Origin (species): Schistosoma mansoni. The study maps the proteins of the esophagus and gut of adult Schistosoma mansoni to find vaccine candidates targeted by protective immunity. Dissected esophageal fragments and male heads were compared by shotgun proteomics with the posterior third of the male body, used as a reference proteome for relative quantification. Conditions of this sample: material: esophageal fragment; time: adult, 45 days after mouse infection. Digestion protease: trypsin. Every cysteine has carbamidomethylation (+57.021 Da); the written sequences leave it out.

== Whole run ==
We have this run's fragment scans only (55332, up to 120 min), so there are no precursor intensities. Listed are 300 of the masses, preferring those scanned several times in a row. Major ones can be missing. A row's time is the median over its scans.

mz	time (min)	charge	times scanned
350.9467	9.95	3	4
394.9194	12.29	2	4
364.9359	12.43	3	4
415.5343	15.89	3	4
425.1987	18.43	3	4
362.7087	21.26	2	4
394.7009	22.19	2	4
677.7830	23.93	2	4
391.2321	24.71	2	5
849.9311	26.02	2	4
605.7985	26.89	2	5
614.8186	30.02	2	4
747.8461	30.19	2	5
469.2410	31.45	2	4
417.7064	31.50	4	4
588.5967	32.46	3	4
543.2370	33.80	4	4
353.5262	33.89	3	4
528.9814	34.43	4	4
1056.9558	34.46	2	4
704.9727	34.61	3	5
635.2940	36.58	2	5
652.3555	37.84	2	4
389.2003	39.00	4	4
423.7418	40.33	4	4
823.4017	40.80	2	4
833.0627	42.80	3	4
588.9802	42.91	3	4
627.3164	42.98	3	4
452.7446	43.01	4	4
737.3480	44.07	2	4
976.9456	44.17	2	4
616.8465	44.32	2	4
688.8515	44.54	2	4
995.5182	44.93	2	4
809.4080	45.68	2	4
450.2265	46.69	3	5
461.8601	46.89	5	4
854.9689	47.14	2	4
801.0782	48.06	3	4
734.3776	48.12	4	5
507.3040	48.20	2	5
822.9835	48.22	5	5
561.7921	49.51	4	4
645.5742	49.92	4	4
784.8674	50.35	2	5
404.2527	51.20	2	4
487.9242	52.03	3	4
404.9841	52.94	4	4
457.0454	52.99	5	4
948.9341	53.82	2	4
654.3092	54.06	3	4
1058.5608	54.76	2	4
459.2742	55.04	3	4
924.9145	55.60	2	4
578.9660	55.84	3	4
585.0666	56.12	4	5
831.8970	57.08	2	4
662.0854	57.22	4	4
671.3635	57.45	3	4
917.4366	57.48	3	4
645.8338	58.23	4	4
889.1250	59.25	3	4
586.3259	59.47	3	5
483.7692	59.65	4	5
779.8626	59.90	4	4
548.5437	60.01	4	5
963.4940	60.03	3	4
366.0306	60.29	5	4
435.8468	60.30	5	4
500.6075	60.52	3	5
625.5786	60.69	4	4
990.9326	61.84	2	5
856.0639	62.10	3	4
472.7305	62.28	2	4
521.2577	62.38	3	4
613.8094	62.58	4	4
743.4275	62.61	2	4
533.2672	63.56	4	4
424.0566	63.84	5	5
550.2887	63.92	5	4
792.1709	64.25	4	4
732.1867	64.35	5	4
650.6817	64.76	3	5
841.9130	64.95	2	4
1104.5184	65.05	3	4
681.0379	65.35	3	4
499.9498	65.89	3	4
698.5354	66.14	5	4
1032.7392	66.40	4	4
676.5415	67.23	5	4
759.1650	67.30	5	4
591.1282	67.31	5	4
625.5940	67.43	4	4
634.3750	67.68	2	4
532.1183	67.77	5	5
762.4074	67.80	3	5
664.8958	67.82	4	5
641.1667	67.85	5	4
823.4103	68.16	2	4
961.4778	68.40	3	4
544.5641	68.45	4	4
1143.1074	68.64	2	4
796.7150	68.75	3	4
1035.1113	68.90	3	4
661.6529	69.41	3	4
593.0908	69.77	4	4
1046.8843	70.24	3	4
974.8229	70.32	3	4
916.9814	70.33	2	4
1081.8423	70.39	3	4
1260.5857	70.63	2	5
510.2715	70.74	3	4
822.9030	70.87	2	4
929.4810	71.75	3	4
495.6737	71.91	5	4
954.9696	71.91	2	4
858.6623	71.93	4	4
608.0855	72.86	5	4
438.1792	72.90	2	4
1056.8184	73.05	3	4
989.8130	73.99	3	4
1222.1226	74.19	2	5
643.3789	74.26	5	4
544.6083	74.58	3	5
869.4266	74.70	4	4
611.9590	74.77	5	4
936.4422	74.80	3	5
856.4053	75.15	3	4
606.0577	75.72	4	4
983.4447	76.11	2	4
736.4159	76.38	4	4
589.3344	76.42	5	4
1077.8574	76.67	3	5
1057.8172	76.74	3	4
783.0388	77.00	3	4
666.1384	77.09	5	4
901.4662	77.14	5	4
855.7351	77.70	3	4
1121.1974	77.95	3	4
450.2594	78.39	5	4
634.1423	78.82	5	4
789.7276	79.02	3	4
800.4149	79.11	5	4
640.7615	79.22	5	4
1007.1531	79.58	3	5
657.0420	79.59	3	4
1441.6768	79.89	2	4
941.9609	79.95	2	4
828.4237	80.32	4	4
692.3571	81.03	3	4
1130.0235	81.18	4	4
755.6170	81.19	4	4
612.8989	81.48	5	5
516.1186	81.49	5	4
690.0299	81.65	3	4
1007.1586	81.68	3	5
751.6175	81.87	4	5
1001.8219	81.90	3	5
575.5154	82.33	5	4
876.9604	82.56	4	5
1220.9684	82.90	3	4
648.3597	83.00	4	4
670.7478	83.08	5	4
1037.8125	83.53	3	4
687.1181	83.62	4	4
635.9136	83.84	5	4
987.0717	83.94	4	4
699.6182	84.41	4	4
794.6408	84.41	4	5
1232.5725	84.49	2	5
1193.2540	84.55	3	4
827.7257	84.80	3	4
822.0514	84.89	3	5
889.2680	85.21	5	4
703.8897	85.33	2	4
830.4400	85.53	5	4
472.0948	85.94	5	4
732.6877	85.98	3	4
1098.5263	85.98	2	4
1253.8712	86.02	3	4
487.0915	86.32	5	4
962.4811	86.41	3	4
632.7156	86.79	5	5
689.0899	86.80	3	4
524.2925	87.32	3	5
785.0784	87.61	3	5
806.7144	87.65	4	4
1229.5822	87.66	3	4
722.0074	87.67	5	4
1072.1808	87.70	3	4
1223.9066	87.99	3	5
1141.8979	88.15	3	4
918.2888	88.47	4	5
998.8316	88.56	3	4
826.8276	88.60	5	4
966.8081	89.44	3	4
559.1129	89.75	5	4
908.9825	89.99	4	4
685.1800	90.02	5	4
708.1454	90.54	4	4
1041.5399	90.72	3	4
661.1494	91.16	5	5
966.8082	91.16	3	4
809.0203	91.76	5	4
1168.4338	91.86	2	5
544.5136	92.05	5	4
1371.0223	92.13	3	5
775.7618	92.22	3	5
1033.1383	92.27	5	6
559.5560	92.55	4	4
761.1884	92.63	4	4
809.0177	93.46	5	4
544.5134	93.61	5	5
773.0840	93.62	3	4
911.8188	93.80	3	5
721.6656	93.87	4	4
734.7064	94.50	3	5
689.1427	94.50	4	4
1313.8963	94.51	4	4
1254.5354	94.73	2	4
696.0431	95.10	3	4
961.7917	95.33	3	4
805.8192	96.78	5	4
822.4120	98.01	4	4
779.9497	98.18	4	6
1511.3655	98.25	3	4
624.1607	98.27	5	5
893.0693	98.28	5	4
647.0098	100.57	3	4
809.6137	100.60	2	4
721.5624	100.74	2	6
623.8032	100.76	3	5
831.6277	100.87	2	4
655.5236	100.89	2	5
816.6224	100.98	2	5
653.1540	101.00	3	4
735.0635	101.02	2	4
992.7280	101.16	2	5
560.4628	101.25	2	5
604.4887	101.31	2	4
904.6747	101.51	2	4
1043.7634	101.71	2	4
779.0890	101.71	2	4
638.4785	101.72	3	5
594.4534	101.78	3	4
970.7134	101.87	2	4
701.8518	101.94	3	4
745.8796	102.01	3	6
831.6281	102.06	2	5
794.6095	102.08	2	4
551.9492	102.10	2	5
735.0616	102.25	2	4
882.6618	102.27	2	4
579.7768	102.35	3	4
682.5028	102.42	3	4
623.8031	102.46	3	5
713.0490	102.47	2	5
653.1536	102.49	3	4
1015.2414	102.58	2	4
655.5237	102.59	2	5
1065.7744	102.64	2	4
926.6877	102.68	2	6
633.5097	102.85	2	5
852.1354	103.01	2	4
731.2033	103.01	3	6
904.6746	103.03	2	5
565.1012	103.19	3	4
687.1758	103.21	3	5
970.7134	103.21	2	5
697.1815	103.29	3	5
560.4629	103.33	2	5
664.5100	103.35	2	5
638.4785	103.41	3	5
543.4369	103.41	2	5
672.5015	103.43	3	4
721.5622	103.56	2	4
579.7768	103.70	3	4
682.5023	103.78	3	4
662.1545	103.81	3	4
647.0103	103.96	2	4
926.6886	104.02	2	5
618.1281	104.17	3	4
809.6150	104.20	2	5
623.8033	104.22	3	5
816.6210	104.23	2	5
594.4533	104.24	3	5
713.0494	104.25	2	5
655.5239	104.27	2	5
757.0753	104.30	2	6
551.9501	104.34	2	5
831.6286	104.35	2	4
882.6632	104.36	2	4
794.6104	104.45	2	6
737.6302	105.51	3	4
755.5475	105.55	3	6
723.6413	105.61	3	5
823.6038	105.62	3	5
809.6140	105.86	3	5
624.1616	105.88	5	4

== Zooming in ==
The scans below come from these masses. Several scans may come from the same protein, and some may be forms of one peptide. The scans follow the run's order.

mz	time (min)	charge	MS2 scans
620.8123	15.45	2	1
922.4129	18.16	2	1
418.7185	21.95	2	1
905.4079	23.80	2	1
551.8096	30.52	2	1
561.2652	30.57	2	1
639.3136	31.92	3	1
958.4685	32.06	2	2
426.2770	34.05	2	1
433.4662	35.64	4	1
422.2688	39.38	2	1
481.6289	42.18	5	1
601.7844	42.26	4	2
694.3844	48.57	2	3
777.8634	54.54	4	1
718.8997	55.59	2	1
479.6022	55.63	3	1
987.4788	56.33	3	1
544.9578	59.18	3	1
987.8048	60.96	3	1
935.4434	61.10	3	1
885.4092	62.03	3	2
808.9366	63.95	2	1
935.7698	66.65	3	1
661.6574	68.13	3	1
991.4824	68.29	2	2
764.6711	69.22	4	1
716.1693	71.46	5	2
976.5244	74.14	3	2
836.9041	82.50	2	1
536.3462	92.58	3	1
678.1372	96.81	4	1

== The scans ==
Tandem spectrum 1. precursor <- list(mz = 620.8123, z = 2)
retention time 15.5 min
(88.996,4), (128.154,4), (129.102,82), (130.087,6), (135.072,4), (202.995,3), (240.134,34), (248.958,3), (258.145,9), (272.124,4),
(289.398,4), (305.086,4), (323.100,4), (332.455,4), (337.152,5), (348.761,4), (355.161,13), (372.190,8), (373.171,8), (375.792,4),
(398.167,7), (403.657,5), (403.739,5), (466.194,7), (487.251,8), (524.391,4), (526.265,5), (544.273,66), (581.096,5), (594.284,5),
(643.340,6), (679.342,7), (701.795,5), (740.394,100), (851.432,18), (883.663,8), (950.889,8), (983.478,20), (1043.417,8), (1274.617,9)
Marked peaks:
129.102	y1-H2O
130.087	y1-NH3
240.134	b2-H2O
258.145	b2
355.161	b3-H2O
372.190	y3-H2O
373.171	b3
398.167	internal-GPNE
487.251	y4
526.265	y5-H2O
544.273	y5
643.340	y6
679.342	b6-H2O
740.394	y7
851.432	b8
983.478	y9
Best candidate: EKDQPVGPNEK [99%]
From: LLGL domain-containing protein (A0A5K4FD99)

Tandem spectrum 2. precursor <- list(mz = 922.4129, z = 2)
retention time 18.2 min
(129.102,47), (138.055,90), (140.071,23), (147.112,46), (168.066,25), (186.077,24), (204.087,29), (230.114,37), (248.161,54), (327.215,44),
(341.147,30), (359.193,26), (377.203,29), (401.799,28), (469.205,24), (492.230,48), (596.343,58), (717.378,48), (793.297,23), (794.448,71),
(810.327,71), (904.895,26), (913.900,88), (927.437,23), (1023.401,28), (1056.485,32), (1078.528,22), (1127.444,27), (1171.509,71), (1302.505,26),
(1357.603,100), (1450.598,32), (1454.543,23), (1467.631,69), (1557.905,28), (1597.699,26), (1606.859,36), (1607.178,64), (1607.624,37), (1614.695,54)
Marked peaks:
129.102	y1-H2O
147.112	y1
230.114	b2
248.161	y2
341.147	b3-H2O
359.193	y3-H2O
377.203	y3
469.205	b4-H2O
492.230	y4
717.378	y6
913.900	precursor-NH3²⁺
1023.401	b9-NH3
1056.485	y9
1127.444	b10
1171.509	y10
1357.603	y12
1450.598	b13-NH3
1467.631	b13
1597.699	y14-NH3
1614.695	y14
Best candidate: QTEQSVDETSPKDETK with a sodium ion in place of a proton (+21.982 Da); the site is not settled [90%]
From: LLGL domain-containing protein (A0A5K4FD99)

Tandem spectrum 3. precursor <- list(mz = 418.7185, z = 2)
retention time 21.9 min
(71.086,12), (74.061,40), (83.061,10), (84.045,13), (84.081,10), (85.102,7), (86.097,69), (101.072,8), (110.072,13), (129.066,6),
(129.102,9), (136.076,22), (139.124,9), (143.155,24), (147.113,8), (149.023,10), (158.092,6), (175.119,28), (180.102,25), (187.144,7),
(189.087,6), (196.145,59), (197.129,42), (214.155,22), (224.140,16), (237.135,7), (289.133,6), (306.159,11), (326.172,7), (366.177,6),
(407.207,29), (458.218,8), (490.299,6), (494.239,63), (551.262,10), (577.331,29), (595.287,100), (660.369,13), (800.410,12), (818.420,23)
Marked peaks:
74.061	imm. T
84.045	imm. Q-NH3
86.097	imm. L/I
101.072	a1
158.092	y1-NH3
175.119	y1
189.087	internal-TS
214.155	a2
224.140	b2-H2O
289.133	y2-NH3
306.159	y2
326.172	b3-NH3
407.207	y3
494.239	y4
595.287	y5
Best candidate: QLTSTMR [99%]
From: LLGL domain-containing protein (A0A5K4FD99)

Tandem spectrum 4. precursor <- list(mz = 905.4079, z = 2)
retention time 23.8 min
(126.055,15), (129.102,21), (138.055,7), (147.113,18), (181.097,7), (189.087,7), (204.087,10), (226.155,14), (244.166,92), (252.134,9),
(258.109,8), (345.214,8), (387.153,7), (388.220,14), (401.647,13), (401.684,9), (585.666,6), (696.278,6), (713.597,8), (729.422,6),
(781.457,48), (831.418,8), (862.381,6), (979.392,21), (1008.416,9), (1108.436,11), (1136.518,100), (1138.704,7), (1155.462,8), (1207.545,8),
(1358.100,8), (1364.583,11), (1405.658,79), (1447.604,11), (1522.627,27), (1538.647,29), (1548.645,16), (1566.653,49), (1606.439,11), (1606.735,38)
Marked peaks:
129.102	y1-H2O
147.113	y1
189.087	b2
226.155	y2-H2O
244.166	y2
258.109	b3-H2O
345.214	y3
387.153	b4-H2O
831.418	y7
979.392	b10
1108.436	b11
1136.518	y10
1207.545	y11
1405.658	y13
1447.604	b14-H2O
1538.647	a15
1548.645	b15-H2O
1566.653	b15
Best candidate: TSSEPTAPADEQQTTPK with a sodium ion in place of a proton (+21.982 Da); the site is not settled [90%]
From: LLGL domain-containing protein (A0A5K4FD99)

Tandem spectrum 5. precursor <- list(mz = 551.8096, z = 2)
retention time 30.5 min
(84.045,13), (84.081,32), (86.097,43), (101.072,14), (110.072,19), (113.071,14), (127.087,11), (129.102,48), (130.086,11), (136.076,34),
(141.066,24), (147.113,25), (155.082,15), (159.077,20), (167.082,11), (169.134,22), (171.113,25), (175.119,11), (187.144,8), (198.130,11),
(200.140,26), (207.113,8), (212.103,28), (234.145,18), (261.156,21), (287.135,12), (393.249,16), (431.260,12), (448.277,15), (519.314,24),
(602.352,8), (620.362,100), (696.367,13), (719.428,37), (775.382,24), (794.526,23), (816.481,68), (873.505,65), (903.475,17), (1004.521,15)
Marked peaks:
84.081	imm. K-NH3
86.097	imm. L/I
127.087	internal-GP-CO
129.102	y1-H2O
130.086	y1-NH3
141.066	b2-H2O
147.113	y1
155.082	internal-GP
159.077	b2
212.103	b3-H2O
234.145	y2
287.135	b4
448.277	y4
519.314	y5
602.352	y6-H2O
620.362	y6
719.428	y7
816.481	y8
873.505	y9
Best candidate: GTAGPVTATLSK [99%]
From: LLGL domain-containing protein (A0A5K4FD99)

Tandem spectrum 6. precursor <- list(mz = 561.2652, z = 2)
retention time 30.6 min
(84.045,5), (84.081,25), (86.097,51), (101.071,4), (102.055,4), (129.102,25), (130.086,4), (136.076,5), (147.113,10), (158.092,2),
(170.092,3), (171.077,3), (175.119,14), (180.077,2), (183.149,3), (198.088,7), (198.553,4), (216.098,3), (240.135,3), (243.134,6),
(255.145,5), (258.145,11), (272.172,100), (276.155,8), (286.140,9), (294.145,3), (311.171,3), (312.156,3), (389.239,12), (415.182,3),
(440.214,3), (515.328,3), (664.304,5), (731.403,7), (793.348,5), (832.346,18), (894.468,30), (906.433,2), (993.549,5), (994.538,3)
Marked peaks:
84.045	imm. E-H2O
86.097	imm. L/I
101.071	a1
102.055	imm. E
136.076	imm. Y
158.092	y1-NH3
175.119	y1
198.088	b2-H2O
216.098	b2
243.134	internal-IE
255.145	y2-NH3
272.172	y2
311.171	b3-H2O
312.156	b3-NH3
440.214	b4-H2O
664.304	y5
793.348	y6
832.346	b7-H2O
906.433	y7
Best candidate: QSIENYDPR [99%]
From: LLGL domain-containing protein (A0A5K4FD99)

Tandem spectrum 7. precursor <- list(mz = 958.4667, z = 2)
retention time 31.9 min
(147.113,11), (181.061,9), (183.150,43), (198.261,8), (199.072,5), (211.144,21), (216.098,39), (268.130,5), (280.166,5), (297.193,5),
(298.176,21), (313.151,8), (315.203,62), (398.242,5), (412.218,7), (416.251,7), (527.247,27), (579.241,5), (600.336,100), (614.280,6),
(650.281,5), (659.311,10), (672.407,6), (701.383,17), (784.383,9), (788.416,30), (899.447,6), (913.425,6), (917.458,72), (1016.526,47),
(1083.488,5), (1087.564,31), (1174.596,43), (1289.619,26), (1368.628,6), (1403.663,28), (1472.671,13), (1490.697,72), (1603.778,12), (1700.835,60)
Marked peaks:
147.113	y1
183.150	internal-PL-CO
199.072	b2-NH3
211.144	internal-PL
216.098	b2
297.193	y3-H2O
298.176	y3-NH3
313.151	b3
315.203	y3
398.242	y4-H2O
412.218	internal-PLSN
416.251	y4
527.247	internal-PLSND
600.336	y6
614.280	internal-PLSNDS
701.383	y7
788.416	y8
899.447	y9-H2O
917.458	y9
1016.526	y10
1087.564	y11
1174.596	y12
1289.619	y13
1403.663	y14
1490.697	y15
1603.778	y16
1700.835	y17
Best candidate: SQPLSNDSAVESTPSTPAK [99%]
From: LLGL domain-containing protein (A0A5K4FD99)

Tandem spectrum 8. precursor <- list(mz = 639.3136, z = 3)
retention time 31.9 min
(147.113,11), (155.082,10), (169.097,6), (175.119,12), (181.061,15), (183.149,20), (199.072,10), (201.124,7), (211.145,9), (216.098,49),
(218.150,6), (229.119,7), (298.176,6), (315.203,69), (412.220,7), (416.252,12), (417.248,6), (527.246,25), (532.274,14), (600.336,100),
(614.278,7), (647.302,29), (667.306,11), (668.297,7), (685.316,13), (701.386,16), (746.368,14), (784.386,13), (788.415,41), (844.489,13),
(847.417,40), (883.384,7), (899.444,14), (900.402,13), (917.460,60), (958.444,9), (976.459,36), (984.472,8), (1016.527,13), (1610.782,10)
Same neutral mass as scan 7, at another charge and at about the same time. The peaks in common include scan 7's y1, y3, y4, y6, y7, y8, y9 and y10.
Marked peaks:
147.113	y1
169.097	internal-PA
183.149	internal-PL-CO
199.072	b2-NH3
201.124	y2-NH3
211.145	internal-PL
216.098	b2
218.150	y2
229.119	internal-VE
298.176	y3-NH3
315.203	y3
412.220	internal-PLSN
416.252	y4
527.246	internal-PLSND
600.336	y6
614.278	internal-PLSNDS
701.386	y7
788.415	y8
883.384	b9-NH3
899.444	y9-H2O
900.402	b9
917.460	y9
1016.527	y10
Best candidate: SQPLSNDSAVESTPSTPAK [99%]
From: LLGL domain-containing protein (A0A5K4FD99)
Another precursor seems to contribute: ATQETVDDLER (2+, m/z 638.80): y1 175.119, y3 417.248, y4 532.274, y5 647.302, y6 746.368, y7 847.417, y8 976.459

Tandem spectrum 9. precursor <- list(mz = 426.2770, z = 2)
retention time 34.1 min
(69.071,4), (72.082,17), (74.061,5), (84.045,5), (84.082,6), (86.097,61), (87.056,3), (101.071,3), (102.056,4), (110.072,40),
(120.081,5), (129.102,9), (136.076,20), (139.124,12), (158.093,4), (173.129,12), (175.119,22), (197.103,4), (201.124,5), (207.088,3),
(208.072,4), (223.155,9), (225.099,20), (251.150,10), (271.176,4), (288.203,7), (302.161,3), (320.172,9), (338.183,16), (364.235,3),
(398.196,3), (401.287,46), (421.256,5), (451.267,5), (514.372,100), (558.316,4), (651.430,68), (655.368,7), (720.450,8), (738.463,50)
Marked peaks:
86.097	imm. L/I
110.072	imm. H
158.093	y1-NH3
173.129	a2
175.119	y1
197.103	internal-SH-CO
201.124	b2
207.088	internal-SH-H2O
223.155	internal-HL-CO
225.099	internal-SH
251.150	internal-HL
271.176	y2-NH3
288.203	y2
320.172	b3-H2O
338.183	b3
364.235	internal-HLL
401.287	y3
451.267	b4
514.372	y4
651.430	y5
720.450	y6-H2O
738.463	y6
Best candidate: ISHLLLR [99%]
From: LLGL domain-containing protein (A0A5K4FD99)

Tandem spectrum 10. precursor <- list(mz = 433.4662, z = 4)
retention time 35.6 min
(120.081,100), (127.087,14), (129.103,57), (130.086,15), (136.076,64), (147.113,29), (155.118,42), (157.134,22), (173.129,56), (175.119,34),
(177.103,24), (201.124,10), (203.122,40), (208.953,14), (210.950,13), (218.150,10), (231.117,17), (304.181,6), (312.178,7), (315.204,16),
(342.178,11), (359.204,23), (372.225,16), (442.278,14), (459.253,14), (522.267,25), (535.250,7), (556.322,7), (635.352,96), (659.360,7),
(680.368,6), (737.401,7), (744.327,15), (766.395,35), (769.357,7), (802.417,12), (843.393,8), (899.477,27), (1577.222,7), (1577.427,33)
Marked peaks:
120.081	imm. F
129.103	y1-H2O
130.086	y1-NH3
136.076	imm. Y
147.113	y1
173.129	a2
201.124	b2
218.150	y2
315.204	y3
372.225	y4
459.253	y5
659.360	b6
Best candidate: SIIHAHFTYDSSGPAK [90%]
From: LLGL domain-containing protein (A0A5K4FD99)

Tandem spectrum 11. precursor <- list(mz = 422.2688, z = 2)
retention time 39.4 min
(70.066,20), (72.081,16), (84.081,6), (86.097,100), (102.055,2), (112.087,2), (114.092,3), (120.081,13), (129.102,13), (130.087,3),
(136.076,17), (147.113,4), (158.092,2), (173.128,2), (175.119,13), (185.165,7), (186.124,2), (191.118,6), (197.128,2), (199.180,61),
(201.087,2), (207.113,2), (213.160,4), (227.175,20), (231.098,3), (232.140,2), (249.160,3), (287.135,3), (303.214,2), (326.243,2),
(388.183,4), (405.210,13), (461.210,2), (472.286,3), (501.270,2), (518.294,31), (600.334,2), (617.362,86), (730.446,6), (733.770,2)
Marked peaks:
72.081	imm. V
86.097	imm. L/I
102.055	imm. E
112.087	imm. R-NH3
158.092	y1-NH3
175.119	y1
185.165	internal-IV-CO
199.180	a2
213.160	internal-IV
227.175	b2
231.098	internal-TE
287.135	y2-NH3
326.243	b3
388.183	y3-NH3
405.210	y3
501.270	y4-NH3
518.294	y4
600.334	y5-NH3
617.362	y5
730.446	y6
Best candidate: LIVLTER [50%]; LLVLTER [50%]
The I/L forms fit the peaks equally well.
From: LLGL domain-containing protein (A0A5K4FD99)

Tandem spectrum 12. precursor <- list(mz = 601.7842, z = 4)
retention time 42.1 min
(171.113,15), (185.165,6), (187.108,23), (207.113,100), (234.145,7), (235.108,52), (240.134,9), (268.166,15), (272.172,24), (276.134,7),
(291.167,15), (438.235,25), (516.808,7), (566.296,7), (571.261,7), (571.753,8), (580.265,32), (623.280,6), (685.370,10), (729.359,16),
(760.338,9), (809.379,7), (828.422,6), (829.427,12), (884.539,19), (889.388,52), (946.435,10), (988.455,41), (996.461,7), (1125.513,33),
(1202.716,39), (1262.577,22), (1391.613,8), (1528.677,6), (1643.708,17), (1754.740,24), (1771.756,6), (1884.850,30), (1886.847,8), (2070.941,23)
Marked peaks:
171.113	internal-AV
187.108	internal-VS
207.113	a2
234.145	y2
235.108	b2
276.134	internal-QF
291.167	y3
438.235	y4
566.296	y5
623.280	y10-NH3²⁺
729.359	y6
889.388	y7
988.455	y8
1125.513	y9
1262.577	y10
1391.613	y11
1528.677	y12
1643.708	y13
1754.740	y14-NH3
1771.756	y14
1884.850	y15
2070.941	y17
Best candidate: YAVSVLQDHEHHVCYQFGSK [99%]
From: LLGL domain-containing protein (A0A5K4FD99)

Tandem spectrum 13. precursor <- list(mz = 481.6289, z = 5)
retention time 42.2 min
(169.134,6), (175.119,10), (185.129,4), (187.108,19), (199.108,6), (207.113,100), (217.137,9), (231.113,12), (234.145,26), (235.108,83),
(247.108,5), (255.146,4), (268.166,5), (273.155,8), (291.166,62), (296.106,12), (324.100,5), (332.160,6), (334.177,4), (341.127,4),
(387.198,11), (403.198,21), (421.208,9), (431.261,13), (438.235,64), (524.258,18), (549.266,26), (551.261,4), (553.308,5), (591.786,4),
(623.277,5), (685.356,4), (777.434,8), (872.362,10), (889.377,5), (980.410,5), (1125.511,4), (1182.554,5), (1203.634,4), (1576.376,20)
Same neutral mass as scan 12, at another charge and at about the same time. Shared peaks include scan 12's b2, y2, y3, y4 and y9.
Marked peaks:
187.108	internal-VS
207.113	a2
234.145	y2
235.108	b2
273.155	y3-H2O
291.166	y3
296.106	internal-CY-CO
324.100	internal-CY
334.177	b3
403.198	b4-H2O
421.208	b4
438.235	y4
549.266	y5-NH3
623.277	y10-NH3²⁺
872.362	y7-NH3
1125.511	y9
Best candidate: YAVSVLQDHEHHVCYQFGSK [90%]
From: LLGL domain-containing protein (A0A5K4FD99)

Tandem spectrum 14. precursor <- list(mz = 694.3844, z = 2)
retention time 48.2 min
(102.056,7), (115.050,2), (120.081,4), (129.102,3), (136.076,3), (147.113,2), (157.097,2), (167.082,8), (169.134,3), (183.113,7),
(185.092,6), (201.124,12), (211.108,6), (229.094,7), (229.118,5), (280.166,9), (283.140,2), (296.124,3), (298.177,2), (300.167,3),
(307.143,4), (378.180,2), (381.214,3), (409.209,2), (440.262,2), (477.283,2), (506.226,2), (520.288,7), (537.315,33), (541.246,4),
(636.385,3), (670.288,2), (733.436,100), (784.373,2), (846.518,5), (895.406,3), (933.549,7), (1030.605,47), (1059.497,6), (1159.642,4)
Marked peaks:
102.056	a1
157.097	internal-PS-CO
167.082	internal-PS-H2O
185.092	internal-PS
201.124	a2
211.108	b2-H2O
229.118	b2
280.166	internal-PSL-H2O
298.177	internal-PSL
440.262	y4
520.288	y5-NH3
537.315	y5
636.385	y6
733.436	y7
846.518	y8
933.549	y9
1030.605	y10
1159.642	y11
Best candidate: EVEPSLPVPPAPR [99%]
From: LLGL domain-containing protein (A0A5K4FD99)
Another precursor seems to contribute: GGNVFQIEYACK (2+, m/z 693.33): b2 115.050, y1 147.113, b3 229.094, y2 307.143, y3 378.180, y4 541.246, y5 670.288

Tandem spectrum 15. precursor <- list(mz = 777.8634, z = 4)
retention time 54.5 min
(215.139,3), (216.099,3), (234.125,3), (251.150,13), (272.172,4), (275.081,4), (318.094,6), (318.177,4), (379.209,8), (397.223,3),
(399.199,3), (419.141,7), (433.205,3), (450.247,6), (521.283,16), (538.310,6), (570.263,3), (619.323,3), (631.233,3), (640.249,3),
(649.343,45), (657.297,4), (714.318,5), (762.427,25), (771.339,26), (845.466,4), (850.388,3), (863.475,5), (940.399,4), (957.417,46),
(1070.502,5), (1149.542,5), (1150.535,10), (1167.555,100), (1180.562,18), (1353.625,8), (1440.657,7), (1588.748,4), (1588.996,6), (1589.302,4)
Marked peaks:
215.139	internal-IT
216.099	internal-TN
251.150	b2
275.081	internal-NC
318.094	internal-SDD
318.177	y3
379.209	b3
397.223	internal-WPI
399.199	internal-QAAQ
419.141	internal-TSDD
433.205	y4
450.247	b4
521.283	b5
570.263	y5
649.343	b6
657.297	y6
714.318	y7
762.427	b7
771.339	y8
845.466	b8-H2O
863.475	b8
940.399	y9-NH3
957.417	y9
1070.502	y10
1149.542	y11-H2O
1150.535	y11-NH3
1167.555	y11
1180.562	b11
1353.625	y12
1440.657	y13
Best candidate: LHQAAQITSDDITNCSWPIWGGSHN[+0.9840]GNK [95%]
From: LLGL domain-containing protein (A0A5K4FD99)

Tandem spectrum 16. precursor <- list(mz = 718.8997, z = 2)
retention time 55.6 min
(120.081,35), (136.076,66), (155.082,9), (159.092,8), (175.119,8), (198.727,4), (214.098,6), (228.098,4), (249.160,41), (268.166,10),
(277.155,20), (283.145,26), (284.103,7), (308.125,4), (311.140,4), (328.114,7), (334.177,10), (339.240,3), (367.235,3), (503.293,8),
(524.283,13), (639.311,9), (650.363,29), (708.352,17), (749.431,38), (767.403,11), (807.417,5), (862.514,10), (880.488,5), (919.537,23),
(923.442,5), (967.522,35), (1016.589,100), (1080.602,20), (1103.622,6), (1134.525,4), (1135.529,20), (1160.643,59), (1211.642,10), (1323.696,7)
Marked peaks:
120.081	imm. F
136.076	imm. Y
155.082	internal-PG
175.119	y1
249.160	a2
268.166	internal-PGI
277.155	b2
308.125	internal-YGS
334.177	b3
367.235	internal-PGIV
503.293	y4
650.363	y5
749.431	y6
862.514	y7
919.537	y8
1016.589	y9
1103.622	y10
1160.643	y11
1323.696	y12
Best candidate: IYGSPGIVFTVQR [99%]
From: LLGL domain-containing protein (A0A5K4FD99)
Another precursor seems to contribute: FYSSASGDEMISLKDYVSR (3+, m/z 719.01): b2 311.140, y4 524.283, y5 639.311, y6 767.403, y7 880.488, y8 967.522, y9 1080.602, y10 1211.642

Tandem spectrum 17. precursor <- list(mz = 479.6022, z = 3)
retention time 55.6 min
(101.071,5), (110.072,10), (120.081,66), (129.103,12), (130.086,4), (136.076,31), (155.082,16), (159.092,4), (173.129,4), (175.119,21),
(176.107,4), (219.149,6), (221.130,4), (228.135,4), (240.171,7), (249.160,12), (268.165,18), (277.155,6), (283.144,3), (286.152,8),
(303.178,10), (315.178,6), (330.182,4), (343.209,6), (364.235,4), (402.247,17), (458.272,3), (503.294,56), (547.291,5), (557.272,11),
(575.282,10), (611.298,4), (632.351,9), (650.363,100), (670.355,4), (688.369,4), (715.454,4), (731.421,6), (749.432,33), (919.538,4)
Same neutral mass as scan 16, at another charge and at about the same time. The peaks in common include scan 16's b2, y1, y4, y5, y6 and y8.
Marked peaks:
101.071	imm. Q
120.081	imm. F
136.076	imm. Y
155.082	internal-PG
175.119	y1
228.135	internal-VQ
249.160	a2
268.165	internal-PGI
277.155	b2
286.152	y2-NH3
303.178	y2
402.247	y3
503.294	y4
547.291	a6
557.272	b6-H2O
575.282	b6
632.351	y5-H2O
650.363	y5
670.355	b7-H2O
688.369	b7
731.421	y6-H2O
749.432	y6
919.538	y8
Best candidate: IYGSPGIVFTVQR [99%]
From: LLGL domain-containing protein (A0A5K4FD99)

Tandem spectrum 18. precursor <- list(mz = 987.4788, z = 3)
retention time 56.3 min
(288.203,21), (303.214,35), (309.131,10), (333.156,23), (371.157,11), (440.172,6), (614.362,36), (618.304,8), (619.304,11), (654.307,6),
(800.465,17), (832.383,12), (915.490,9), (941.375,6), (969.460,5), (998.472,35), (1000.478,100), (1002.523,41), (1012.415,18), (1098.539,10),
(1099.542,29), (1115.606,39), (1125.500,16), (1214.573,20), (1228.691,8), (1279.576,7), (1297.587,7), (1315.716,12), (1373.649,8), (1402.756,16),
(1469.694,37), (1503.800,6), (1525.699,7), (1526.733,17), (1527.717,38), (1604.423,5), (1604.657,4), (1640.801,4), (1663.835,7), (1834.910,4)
Marked peaks:
303.214	y2
309.131	b3
440.172	b4
614.362	y5
654.307	b6
800.465	y7
915.490	y8
941.375	b9
1002.523	y9
1012.415	b10
1115.606	y10
1125.500	b11
1228.691	y11
1279.576	b13-H2O
1297.587	b13
1315.716	y12
1402.756	y13
1503.800	y14
1663.835	y15
Best candidate: NGHMTLGDDALTACTSSIISDSVPVDKR [99%]
From: LLGL domain-containing protein (A0A5K4FD99)

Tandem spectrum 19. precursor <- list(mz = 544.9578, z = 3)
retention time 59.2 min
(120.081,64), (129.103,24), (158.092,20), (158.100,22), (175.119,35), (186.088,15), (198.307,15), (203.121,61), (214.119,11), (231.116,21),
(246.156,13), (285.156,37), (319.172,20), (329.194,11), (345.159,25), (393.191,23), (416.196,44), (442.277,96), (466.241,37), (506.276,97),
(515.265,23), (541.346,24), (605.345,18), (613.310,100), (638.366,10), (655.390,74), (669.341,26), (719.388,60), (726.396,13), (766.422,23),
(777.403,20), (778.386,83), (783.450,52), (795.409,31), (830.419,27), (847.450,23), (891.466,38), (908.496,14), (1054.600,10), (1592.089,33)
Marked peaks:
158.092	y1-NH3
175.119	y1
203.121	a2
231.116	b2
246.156	y2
285.156	internal-VNA
329.194	y3-CH4SO
345.159	b3
393.191	y3
416.196	b4
442.277	y4-CH4SO
506.276	y4
515.265	b5
541.346	y5-CH4SO
605.345	y5
655.390	y6-CH4SO
669.341	b7-H2O
719.388	y6
783.450	y7-CH4SO
830.419	y7-NH3
847.450	y7
1054.600	y10-CH4SO
Best candidate: MVNAVATVQNVIM[+15.9949]AR [99%]
From: LLGL domain-containing protein (A0A5K4FD99)

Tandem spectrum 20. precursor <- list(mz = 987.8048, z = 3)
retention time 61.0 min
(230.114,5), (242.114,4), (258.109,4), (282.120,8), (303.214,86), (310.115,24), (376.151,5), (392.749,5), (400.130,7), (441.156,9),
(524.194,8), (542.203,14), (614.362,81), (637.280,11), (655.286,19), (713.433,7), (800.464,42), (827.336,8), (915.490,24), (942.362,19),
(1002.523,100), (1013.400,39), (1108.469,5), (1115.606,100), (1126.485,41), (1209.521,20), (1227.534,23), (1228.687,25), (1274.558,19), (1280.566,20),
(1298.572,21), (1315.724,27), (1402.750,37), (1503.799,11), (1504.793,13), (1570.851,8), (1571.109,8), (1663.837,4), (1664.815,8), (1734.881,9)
Against scan 18, the neutral mass is about 0.98 Da heavier. Shared peaks include scan 18's y8, y9, y10, y11, y12, y13, y14 and y15. Moved by the same mass: that scan's b3 to 310.115, b4 to 441.156, b6 to 655.286, b9 to 942.362, b10 to 1013.400.
Marked peaks:
282.120	a3
303.214	y2
310.115	b3
441.156	b4
524.194	b5-H2O
542.203	b5
614.362	y5
637.280	b6-H2O
655.286	b6
713.433	y6
800.464	y7
827.336	b8
915.490	y8
942.362	b9
1002.523	y9
1013.400	b10
1108.469	b11-H2O
1115.606	y10
1126.485	b11
1209.521	b12-H2O
1227.534	b12
1228.687	y11
1280.566	b13-H2O
1298.572	b13
1315.724	y12
1402.750	y13
1503.799	y14
1504.793	y14+i
1663.837	y15
1734.881	y16
Best candidate: N[+0.9840]GHMTLGDDALTACTSSIISDSVPVDKR [98%]
From: LLGL domain-containing protein (A0A5K4FD99)

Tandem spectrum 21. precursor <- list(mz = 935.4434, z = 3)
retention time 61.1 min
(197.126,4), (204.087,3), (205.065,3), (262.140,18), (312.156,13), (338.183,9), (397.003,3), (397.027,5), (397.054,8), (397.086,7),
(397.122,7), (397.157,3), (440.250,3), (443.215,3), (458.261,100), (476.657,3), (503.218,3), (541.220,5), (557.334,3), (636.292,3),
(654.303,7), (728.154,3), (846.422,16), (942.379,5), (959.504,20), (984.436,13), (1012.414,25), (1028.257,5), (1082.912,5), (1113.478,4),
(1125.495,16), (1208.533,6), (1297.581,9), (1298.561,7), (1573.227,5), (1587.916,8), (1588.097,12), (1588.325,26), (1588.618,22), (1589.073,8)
Against scan 18, the neutral mass is about 156.11 Da lighter. Recurring here: that scan's b6, b10, b11 and b13. Moved by the same mass: scan 18's y5 to 458.261 (y4 here), y9 to 846.422 (y8 here), y10 to 959.504 (y9 here).
Marked peaks:
262.140	y2
312.156	internal-PVD
440.250	y4-H2O
458.261	y4
541.220	b5
557.334	y5
636.292	b6-H2O
654.303	b6
846.422	y8
959.504	y9
1012.414	b10
1125.495	b11
1208.533	b12-H2O
1297.581	b13
Best candidate: NGHMTLGDDALTACTSSIISDSVPVDK [90%]
From: LLGL domain-containing protein (A0A5K4FD99)

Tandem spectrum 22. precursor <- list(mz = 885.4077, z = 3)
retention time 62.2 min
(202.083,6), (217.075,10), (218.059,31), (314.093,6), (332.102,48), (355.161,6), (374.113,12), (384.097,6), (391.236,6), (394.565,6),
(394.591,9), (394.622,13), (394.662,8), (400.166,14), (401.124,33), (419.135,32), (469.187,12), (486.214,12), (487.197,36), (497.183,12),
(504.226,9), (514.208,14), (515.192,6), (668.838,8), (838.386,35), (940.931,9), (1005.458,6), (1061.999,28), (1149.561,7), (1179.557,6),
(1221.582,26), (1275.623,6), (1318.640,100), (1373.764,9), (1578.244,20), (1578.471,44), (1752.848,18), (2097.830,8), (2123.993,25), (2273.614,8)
Marked peaks:
202.083	internal-NS
218.059	b2
314.093	b3-H2O
332.102	b3
401.124	b4-H2O
419.135	b4
514.208	b5-H2O
515.192	b5-NH3
838.386	y7
940.931	y15²⁺
1005.458	y16²⁺
1061.999	y17²⁺
1221.582	y10-NH3
1318.640	y11-NH3
Best candidate: CGNSILEEETWPPFRPVGYCSR [90%]
From: LLGL domain-containing protein (A0A5K4FD99)

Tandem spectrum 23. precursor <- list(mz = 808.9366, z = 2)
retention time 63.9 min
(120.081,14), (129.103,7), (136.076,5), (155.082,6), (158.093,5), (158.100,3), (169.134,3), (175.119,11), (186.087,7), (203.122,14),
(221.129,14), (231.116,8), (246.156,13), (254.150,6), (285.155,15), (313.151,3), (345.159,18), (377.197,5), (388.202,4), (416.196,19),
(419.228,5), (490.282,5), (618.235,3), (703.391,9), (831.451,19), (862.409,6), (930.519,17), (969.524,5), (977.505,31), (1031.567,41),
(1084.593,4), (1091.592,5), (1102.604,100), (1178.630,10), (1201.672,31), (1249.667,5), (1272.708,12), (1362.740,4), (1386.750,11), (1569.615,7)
Relative to scan 19, this peptide measures about 15.99 Da lighter. Shared peaks include that scan's b2, b3, b4, y1 and y2. Shifted by that mass: scan 19's y3 to 377.197, y4 to 490.282, y6 to 703.391, y7 to 831.451.
Marked peaks:
158.093	y1-NH3
175.119	y1
186.087	internal-NA
203.122	a2
231.116	b2
246.156	y2
285.155	internal-VNA
345.159	b3
377.197	y3
388.202	a4
416.196	b4
490.282	y4
703.391	y6
831.451	y7
930.519	y8
1031.567	y9
1084.593	y10-H2O
1102.604	y10
1201.672	y11
1272.708	y12
1386.750	y13
Best candidate: MVNAVATVQNVIMAR [99%]
From: LLGL domain-containing protein (A0A5K4FD99)

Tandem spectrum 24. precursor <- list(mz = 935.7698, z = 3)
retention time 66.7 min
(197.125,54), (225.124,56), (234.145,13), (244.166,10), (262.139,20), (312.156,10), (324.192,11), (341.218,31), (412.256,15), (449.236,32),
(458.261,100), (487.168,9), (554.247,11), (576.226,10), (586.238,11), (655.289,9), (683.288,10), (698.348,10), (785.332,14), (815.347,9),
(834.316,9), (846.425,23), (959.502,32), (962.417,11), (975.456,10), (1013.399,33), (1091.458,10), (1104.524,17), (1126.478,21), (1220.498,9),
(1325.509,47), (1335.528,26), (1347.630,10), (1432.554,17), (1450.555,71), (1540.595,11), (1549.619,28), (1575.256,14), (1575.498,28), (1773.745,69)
Compared with scan 21, the neutral mass is about 0.98 Da heavier. The peaks in common include that scan's y2, y4, y8 and y9. Shifted by that mass: that scan's b6 to 655.289, b10 to 1013.399, b11 to 1126.478.
Marked peaks:
262.139	y2
312.156	internal-PVD
458.261	y4
655.289	b6
846.425	y8
959.502	y9
1013.399	b10
1126.478	b11
Best candidate: N[+0.9840]GHMTLGDDALTACTSSIISDSVPVDK [80%]
From: LLGL domain-containing protein (A0A5K4FD99), if the peptide is right

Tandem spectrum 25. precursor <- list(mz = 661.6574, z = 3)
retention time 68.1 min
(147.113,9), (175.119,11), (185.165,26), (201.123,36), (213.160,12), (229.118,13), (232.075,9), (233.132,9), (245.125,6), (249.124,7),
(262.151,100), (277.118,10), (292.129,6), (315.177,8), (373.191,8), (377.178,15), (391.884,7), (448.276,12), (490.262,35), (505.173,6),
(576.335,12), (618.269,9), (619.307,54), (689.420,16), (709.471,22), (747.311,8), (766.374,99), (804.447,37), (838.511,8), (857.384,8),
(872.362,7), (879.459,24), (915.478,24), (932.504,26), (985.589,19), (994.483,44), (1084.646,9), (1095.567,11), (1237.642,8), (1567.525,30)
Marked peaks:
175.119	y1
185.165	a2
201.123	internal-LD-CO
213.160	b2
229.118	internal-LD
232.075	internal-CA
245.125	y2-NH3
249.124	internal-FE-CO
262.151	y2
277.118	internal-FE
373.191	b3
377.178	y3
490.262	y4
619.307	y5
766.374	y6
857.384	b9-H2O
879.459	y7
994.483	y8
Best candidate: IVCASADGTLDLFELDSR picked at isotope +1 [99%]
From: LLGL domain-containing protein (A0A5K4FD99)

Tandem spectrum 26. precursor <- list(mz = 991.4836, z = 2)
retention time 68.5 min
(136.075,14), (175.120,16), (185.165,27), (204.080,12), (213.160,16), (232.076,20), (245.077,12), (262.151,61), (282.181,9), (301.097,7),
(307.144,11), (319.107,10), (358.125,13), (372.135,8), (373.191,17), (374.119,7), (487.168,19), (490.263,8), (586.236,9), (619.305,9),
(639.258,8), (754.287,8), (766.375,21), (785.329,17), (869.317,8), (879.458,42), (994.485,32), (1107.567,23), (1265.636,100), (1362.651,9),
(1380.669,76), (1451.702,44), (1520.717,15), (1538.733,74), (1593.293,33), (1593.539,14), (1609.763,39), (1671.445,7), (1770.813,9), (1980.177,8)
Marked peaks:
175.120	y1
185.165	a2
204.080	internal-CA-CO
213.160	b2
232.076	internal-CA
262.151	y2
301.097	internal-CAS-H2O
319.107	internal-CAS
373.191	b3
490.263	y4
619.305	y5
766.375	y6
879.458	y7
994.485	y8
1107.567	y9
1265.636	y11
1362.651	y12-H2O
1380.669	y12
1451.702	y13
1520.717	y14-H2O
1538.733	y14
1609.763	y15
Best candidate: IVCASADGTLDLFELDSR [99%]
From: LLGL domain-containing protein (A0A5K4FD99)

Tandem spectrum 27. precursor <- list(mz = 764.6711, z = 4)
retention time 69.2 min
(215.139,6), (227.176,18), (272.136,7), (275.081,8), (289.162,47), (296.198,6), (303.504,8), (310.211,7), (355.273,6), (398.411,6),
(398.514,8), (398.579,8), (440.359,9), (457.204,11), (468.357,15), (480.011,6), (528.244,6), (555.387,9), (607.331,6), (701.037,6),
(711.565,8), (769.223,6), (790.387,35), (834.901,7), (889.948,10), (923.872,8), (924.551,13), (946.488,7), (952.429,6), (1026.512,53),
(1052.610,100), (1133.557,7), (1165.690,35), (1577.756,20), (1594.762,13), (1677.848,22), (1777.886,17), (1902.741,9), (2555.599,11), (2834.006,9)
Marked peaks:
215.139	internal-LT
227.176	internal-IL
272.136	y2-NH3
275.081	internal-CGG
289.162	y2
355.273	b3
440.359	a4
468.357	b4
555.387	b5
607.331	y10²⁺
790.387	y6
924.551	b9
946.488	y7
1026.512	y8-NH3
1052.610	b11
1165.690	b12
1577.756	y13
1777.886	y15
Best candidate: KILISPSANAGLLTVFCGGLPRPQFENR [90%]
From: LLGL domain-containing protein (A0A5K4FD99)

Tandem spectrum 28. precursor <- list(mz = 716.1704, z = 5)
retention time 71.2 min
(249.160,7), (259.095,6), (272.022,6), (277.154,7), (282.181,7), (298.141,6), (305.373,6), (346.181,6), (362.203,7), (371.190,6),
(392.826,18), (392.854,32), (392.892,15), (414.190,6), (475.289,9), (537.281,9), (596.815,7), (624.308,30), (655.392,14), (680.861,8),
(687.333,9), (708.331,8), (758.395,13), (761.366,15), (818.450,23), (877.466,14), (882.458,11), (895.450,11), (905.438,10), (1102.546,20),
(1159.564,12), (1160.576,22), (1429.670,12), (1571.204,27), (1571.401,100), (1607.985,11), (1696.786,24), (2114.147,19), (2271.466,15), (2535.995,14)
Marked peaks:
298.141	y7³⁺
371.190	b3
537.281	y4
596.815	b10²⁺
624.308	y5
680.861	b12-H2O²⁺
758.395	b6
761.366	y6
895.450	b7
905.438	y16²⁺
1102.546	y9
1159.564	y10
1696.786	y15
Best candidate: ELQLHHHSPIVSLYIIDAVDHGPIMHSQAYR [90%]
From: LLGL domain-containing protein (A0A5K4FD99)

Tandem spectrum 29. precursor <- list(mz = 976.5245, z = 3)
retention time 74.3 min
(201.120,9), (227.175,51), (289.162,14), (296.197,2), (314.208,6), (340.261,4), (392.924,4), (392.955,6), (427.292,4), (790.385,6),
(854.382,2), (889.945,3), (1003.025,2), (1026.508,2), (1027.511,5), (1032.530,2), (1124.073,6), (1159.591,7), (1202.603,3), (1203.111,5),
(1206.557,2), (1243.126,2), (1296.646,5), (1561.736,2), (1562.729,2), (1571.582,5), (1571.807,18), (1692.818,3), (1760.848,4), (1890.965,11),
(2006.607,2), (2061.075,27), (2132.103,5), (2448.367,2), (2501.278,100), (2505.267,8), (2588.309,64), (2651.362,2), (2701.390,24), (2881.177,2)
Compared with scan 27, this peptide measures about 128.10 Da lighter. The peaks in common include that scan's y2 and y6. Shifted by that mass: that scan's b3 to 227.175 (b2 here), b4 to 340.261 (b3 here), b5 to 427.292 (b4 here).
Marked peaks:
227.175	b2
289.162	y2
296.197	internal-LIS-H2O
314.208	internal-LIS
340.261	b3
427.292	b4
790.385	y6
1026.508	y8-NH3
1202.603	y22²⁺
1203.111	y22²⁺+i
1760.848	y15-NH3
1890.965	y16
2061.075	y18
2132.103	y19
2501.278	y23
2588.309	y24
2701.390	y25
Best candidate: ILISPSANAGLLTVFCGGLPRPQFENR [90%]
From: LLGL domain-containing protein (A0A5K4FD99)

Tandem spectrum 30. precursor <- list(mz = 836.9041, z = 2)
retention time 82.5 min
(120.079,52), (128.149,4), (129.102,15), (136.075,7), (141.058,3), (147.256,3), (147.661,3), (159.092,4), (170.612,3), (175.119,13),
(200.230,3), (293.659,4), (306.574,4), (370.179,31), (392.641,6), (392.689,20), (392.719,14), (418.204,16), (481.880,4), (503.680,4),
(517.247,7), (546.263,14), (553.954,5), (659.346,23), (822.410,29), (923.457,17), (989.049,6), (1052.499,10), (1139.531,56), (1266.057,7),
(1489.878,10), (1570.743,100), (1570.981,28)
Marked peaks:
120.079	imm. F
136.075	imm. Y
175.119	y1
418.204	y4
546.263	y5
659.346	y6
822.410	y7
923.457	y8
1052.499	y9
1139.531	y10
Best candidate: CLLFSETYIQAGDR [99%]
From: LLGL domain-containing protein (A0A5K4FD99)

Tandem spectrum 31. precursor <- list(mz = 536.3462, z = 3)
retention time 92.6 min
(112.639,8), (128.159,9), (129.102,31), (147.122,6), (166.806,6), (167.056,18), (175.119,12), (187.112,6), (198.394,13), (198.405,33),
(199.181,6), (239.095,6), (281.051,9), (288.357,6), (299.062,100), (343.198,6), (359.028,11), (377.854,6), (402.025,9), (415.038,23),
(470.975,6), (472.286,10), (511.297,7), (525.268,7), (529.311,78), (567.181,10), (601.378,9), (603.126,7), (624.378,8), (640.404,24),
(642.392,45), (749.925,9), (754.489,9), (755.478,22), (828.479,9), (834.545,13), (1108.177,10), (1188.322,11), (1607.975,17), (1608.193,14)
Marked peaks:
175.119	y1
343.198	internal-ITQ
472.286	y4
511.297	y5-H2O
529.311	y5
624.378	y6-H2O
640.404	b6
642.392	y6
755.478	y7
834.545	b8-H2O
Best candidate: LAITQLLVLLGSPIR [90%]
From: LLGL domain-containing protein (A0A5K4FD99)

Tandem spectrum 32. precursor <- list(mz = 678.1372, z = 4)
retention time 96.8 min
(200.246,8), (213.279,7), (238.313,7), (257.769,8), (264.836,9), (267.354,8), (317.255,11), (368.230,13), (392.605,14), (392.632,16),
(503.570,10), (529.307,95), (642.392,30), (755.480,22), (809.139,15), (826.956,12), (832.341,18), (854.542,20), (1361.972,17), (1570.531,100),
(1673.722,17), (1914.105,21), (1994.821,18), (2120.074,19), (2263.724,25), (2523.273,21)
Compared with scan 31, this peptide measures about 1102.50 Da heavier. Recurring here: that scan's y5, y6 and y7.
Marked peaks:
368.230	y3-NH3
529.307	y5
642.392	y6
755.480	y7
832.341	b7-H2O
854.542	y8
Best candidate: QSIENYDPRLAITQLLVLLGSPIR [60%]
From: LLGL domain-containing protein (A0A5K4FD99), if the peptide is right

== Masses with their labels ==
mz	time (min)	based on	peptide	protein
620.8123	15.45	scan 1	EKDQPVGPNEK	LLGL domain-containing protein (A0A5K4FD99)
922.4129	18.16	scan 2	QTEQSVDETSPKDETK plus a sodium ion in place of a proton (+21.982 Da), site not determined	LLGL domain-containing protein (A0A5K4FD99)
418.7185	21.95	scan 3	QLTSTMR	LLGL domain-containing protein (A0A5K4FD99)
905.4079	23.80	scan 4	TSSEPTAPADEQQTTPK + a sodium ion in place of a proton (+21.982 Da) (site open)	LLGL domain-containing protein (A0A5K4FD99)
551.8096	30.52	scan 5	GTAGPVTATLSK	LLGL domain-containing protein (A0A5K4FD99)
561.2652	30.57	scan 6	QSIENYDPR	LLGL domain-containing protein (A0A5K4FD99)
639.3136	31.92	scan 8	SQPLSNDSAVESTPSTPAK	LLGL domain-containing protein (A0A5K4FD99)
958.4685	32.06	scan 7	SQPLSNDSAVESTPSTPAK	LLGL domain-containing protein (A0A5K4FD99)
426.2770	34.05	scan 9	ISHLLLR	LLGL domain-containing protein (A0A5K4FD99)
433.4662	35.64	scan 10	SIIHAHFTYDSSGPAK	LLGL domain-containing protein (A0A5K4FD99)
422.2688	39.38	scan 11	LIVLTER (I or L uncertain)	LLGL domain-containing protein (A0A5K4FD99)
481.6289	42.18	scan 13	YAVSVLQDHEHHVCYQFGSK	LLGL domain-containing protein (A0A5K4FD99)
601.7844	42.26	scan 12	YAVSVLQDHEHHVCYQFGSK	LLGL domain-containing protein (A0A5K4FD99)
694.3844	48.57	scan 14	EVEPSLPVPPAPR	LLGL domain-containing protein (A0A5K4FD99)
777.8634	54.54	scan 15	LHQAAQITSDDITNCSWPIWGGSHN[+0.9840]GNK	LLGL domain-containing protein (A0A5K4FD99)
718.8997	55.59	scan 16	IYGSPGIVFTVQR	LLGL domain-containing protein (A0A5K4FD99)
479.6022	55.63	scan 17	IYGSPGIVFTVQR	LLGL domain-containing protein (A0A5K4FD99)
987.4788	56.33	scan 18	NGHMTLGDDALTACTSSIISDSVPVDKR	LLGL domain-containing protein (A0A5K4FD99)
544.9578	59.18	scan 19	MVNAVATVQNVIM[+15.9949]AR	LLGL domain-containing protein (A0A5K4FD99)
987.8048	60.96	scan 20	N[+0.9840]GHMTLGDDALTACTSSIISDSVPVDKR	LLGL domain-containing protein (A0A5K4FD99)
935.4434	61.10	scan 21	NGHMTLGDDALTACTSSIISDSVPVDK	LLGL domain-containing protein (A0A5K4FD99)
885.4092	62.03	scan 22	CGNSILEEETWPPFRPVGYCSR	LLGL domain-containing protein (A0A5K4FD99)
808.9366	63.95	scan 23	MVNAVATVQNVIMAR	LLGL domain-containing protein (A0A5K4FD99)
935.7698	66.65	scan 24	N[+0.9840]GHMTLGDDALTACTSSIISDSVPVDK (uncertain)	LLGL domain-containing protein (A0A5K4FD99), if the peptide is right
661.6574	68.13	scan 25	IVCASADGTLDLFELDSR picked at isotope +1	LLGL domain-containing protein (A0A5K4FD99)
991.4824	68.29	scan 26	IVCASADGTLDLFELDSR	LLGL domain-containing protein (A0A5K4FD99)
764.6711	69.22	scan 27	KILISPSANAGLLTVFCGGLPRPQFENR	LLGL domain-containing protein (A0A5K4FD99)
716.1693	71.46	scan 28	ELQLHHHSPIVSLYIIDAVDHGPIMHSQAYR	LLGL domain-containing protein (A0A5K4FD99)
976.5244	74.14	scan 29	ILISPSANAGLLTVFCGGLPRPQFENR	LLGL domain-containing protein (A0A5K4FD99)
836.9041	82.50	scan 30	CLLFSETYIQAGDR	LLGL domain-containing protein (A0A5K4FD99)
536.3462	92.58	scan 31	LAITQLLVLLGSPIR	LLGL domain-containing protein (A0A5K4FD99)
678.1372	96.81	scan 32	QSIENYDPRLAITQLLVLLGSPIR (uncertain)	LLGL domain-containing protein (A0A5K4FD99), if the peptide is right

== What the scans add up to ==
- Scans 1, 2, 3, 4, 5, 6, 7, 8, 9, 10, 11, 12, 13, 14, 15, 16, 17, 18, 19, 20, 21, 22, 23, 25, 26, 27, 28, 29, 30 and 31: 24 peptides of LLGL domain-containing protein (A0A5K4FD99). These scans cover residues 74-86, 103-120, 167-194, 290-308, 336-355, 424-471, 506-512, 557-584, 638-659, 663-686, 816-846, 849-855, 874-917, 974-987 and 1009-1051 of its 1431 residues. Scans 24 and 32 may belong here too.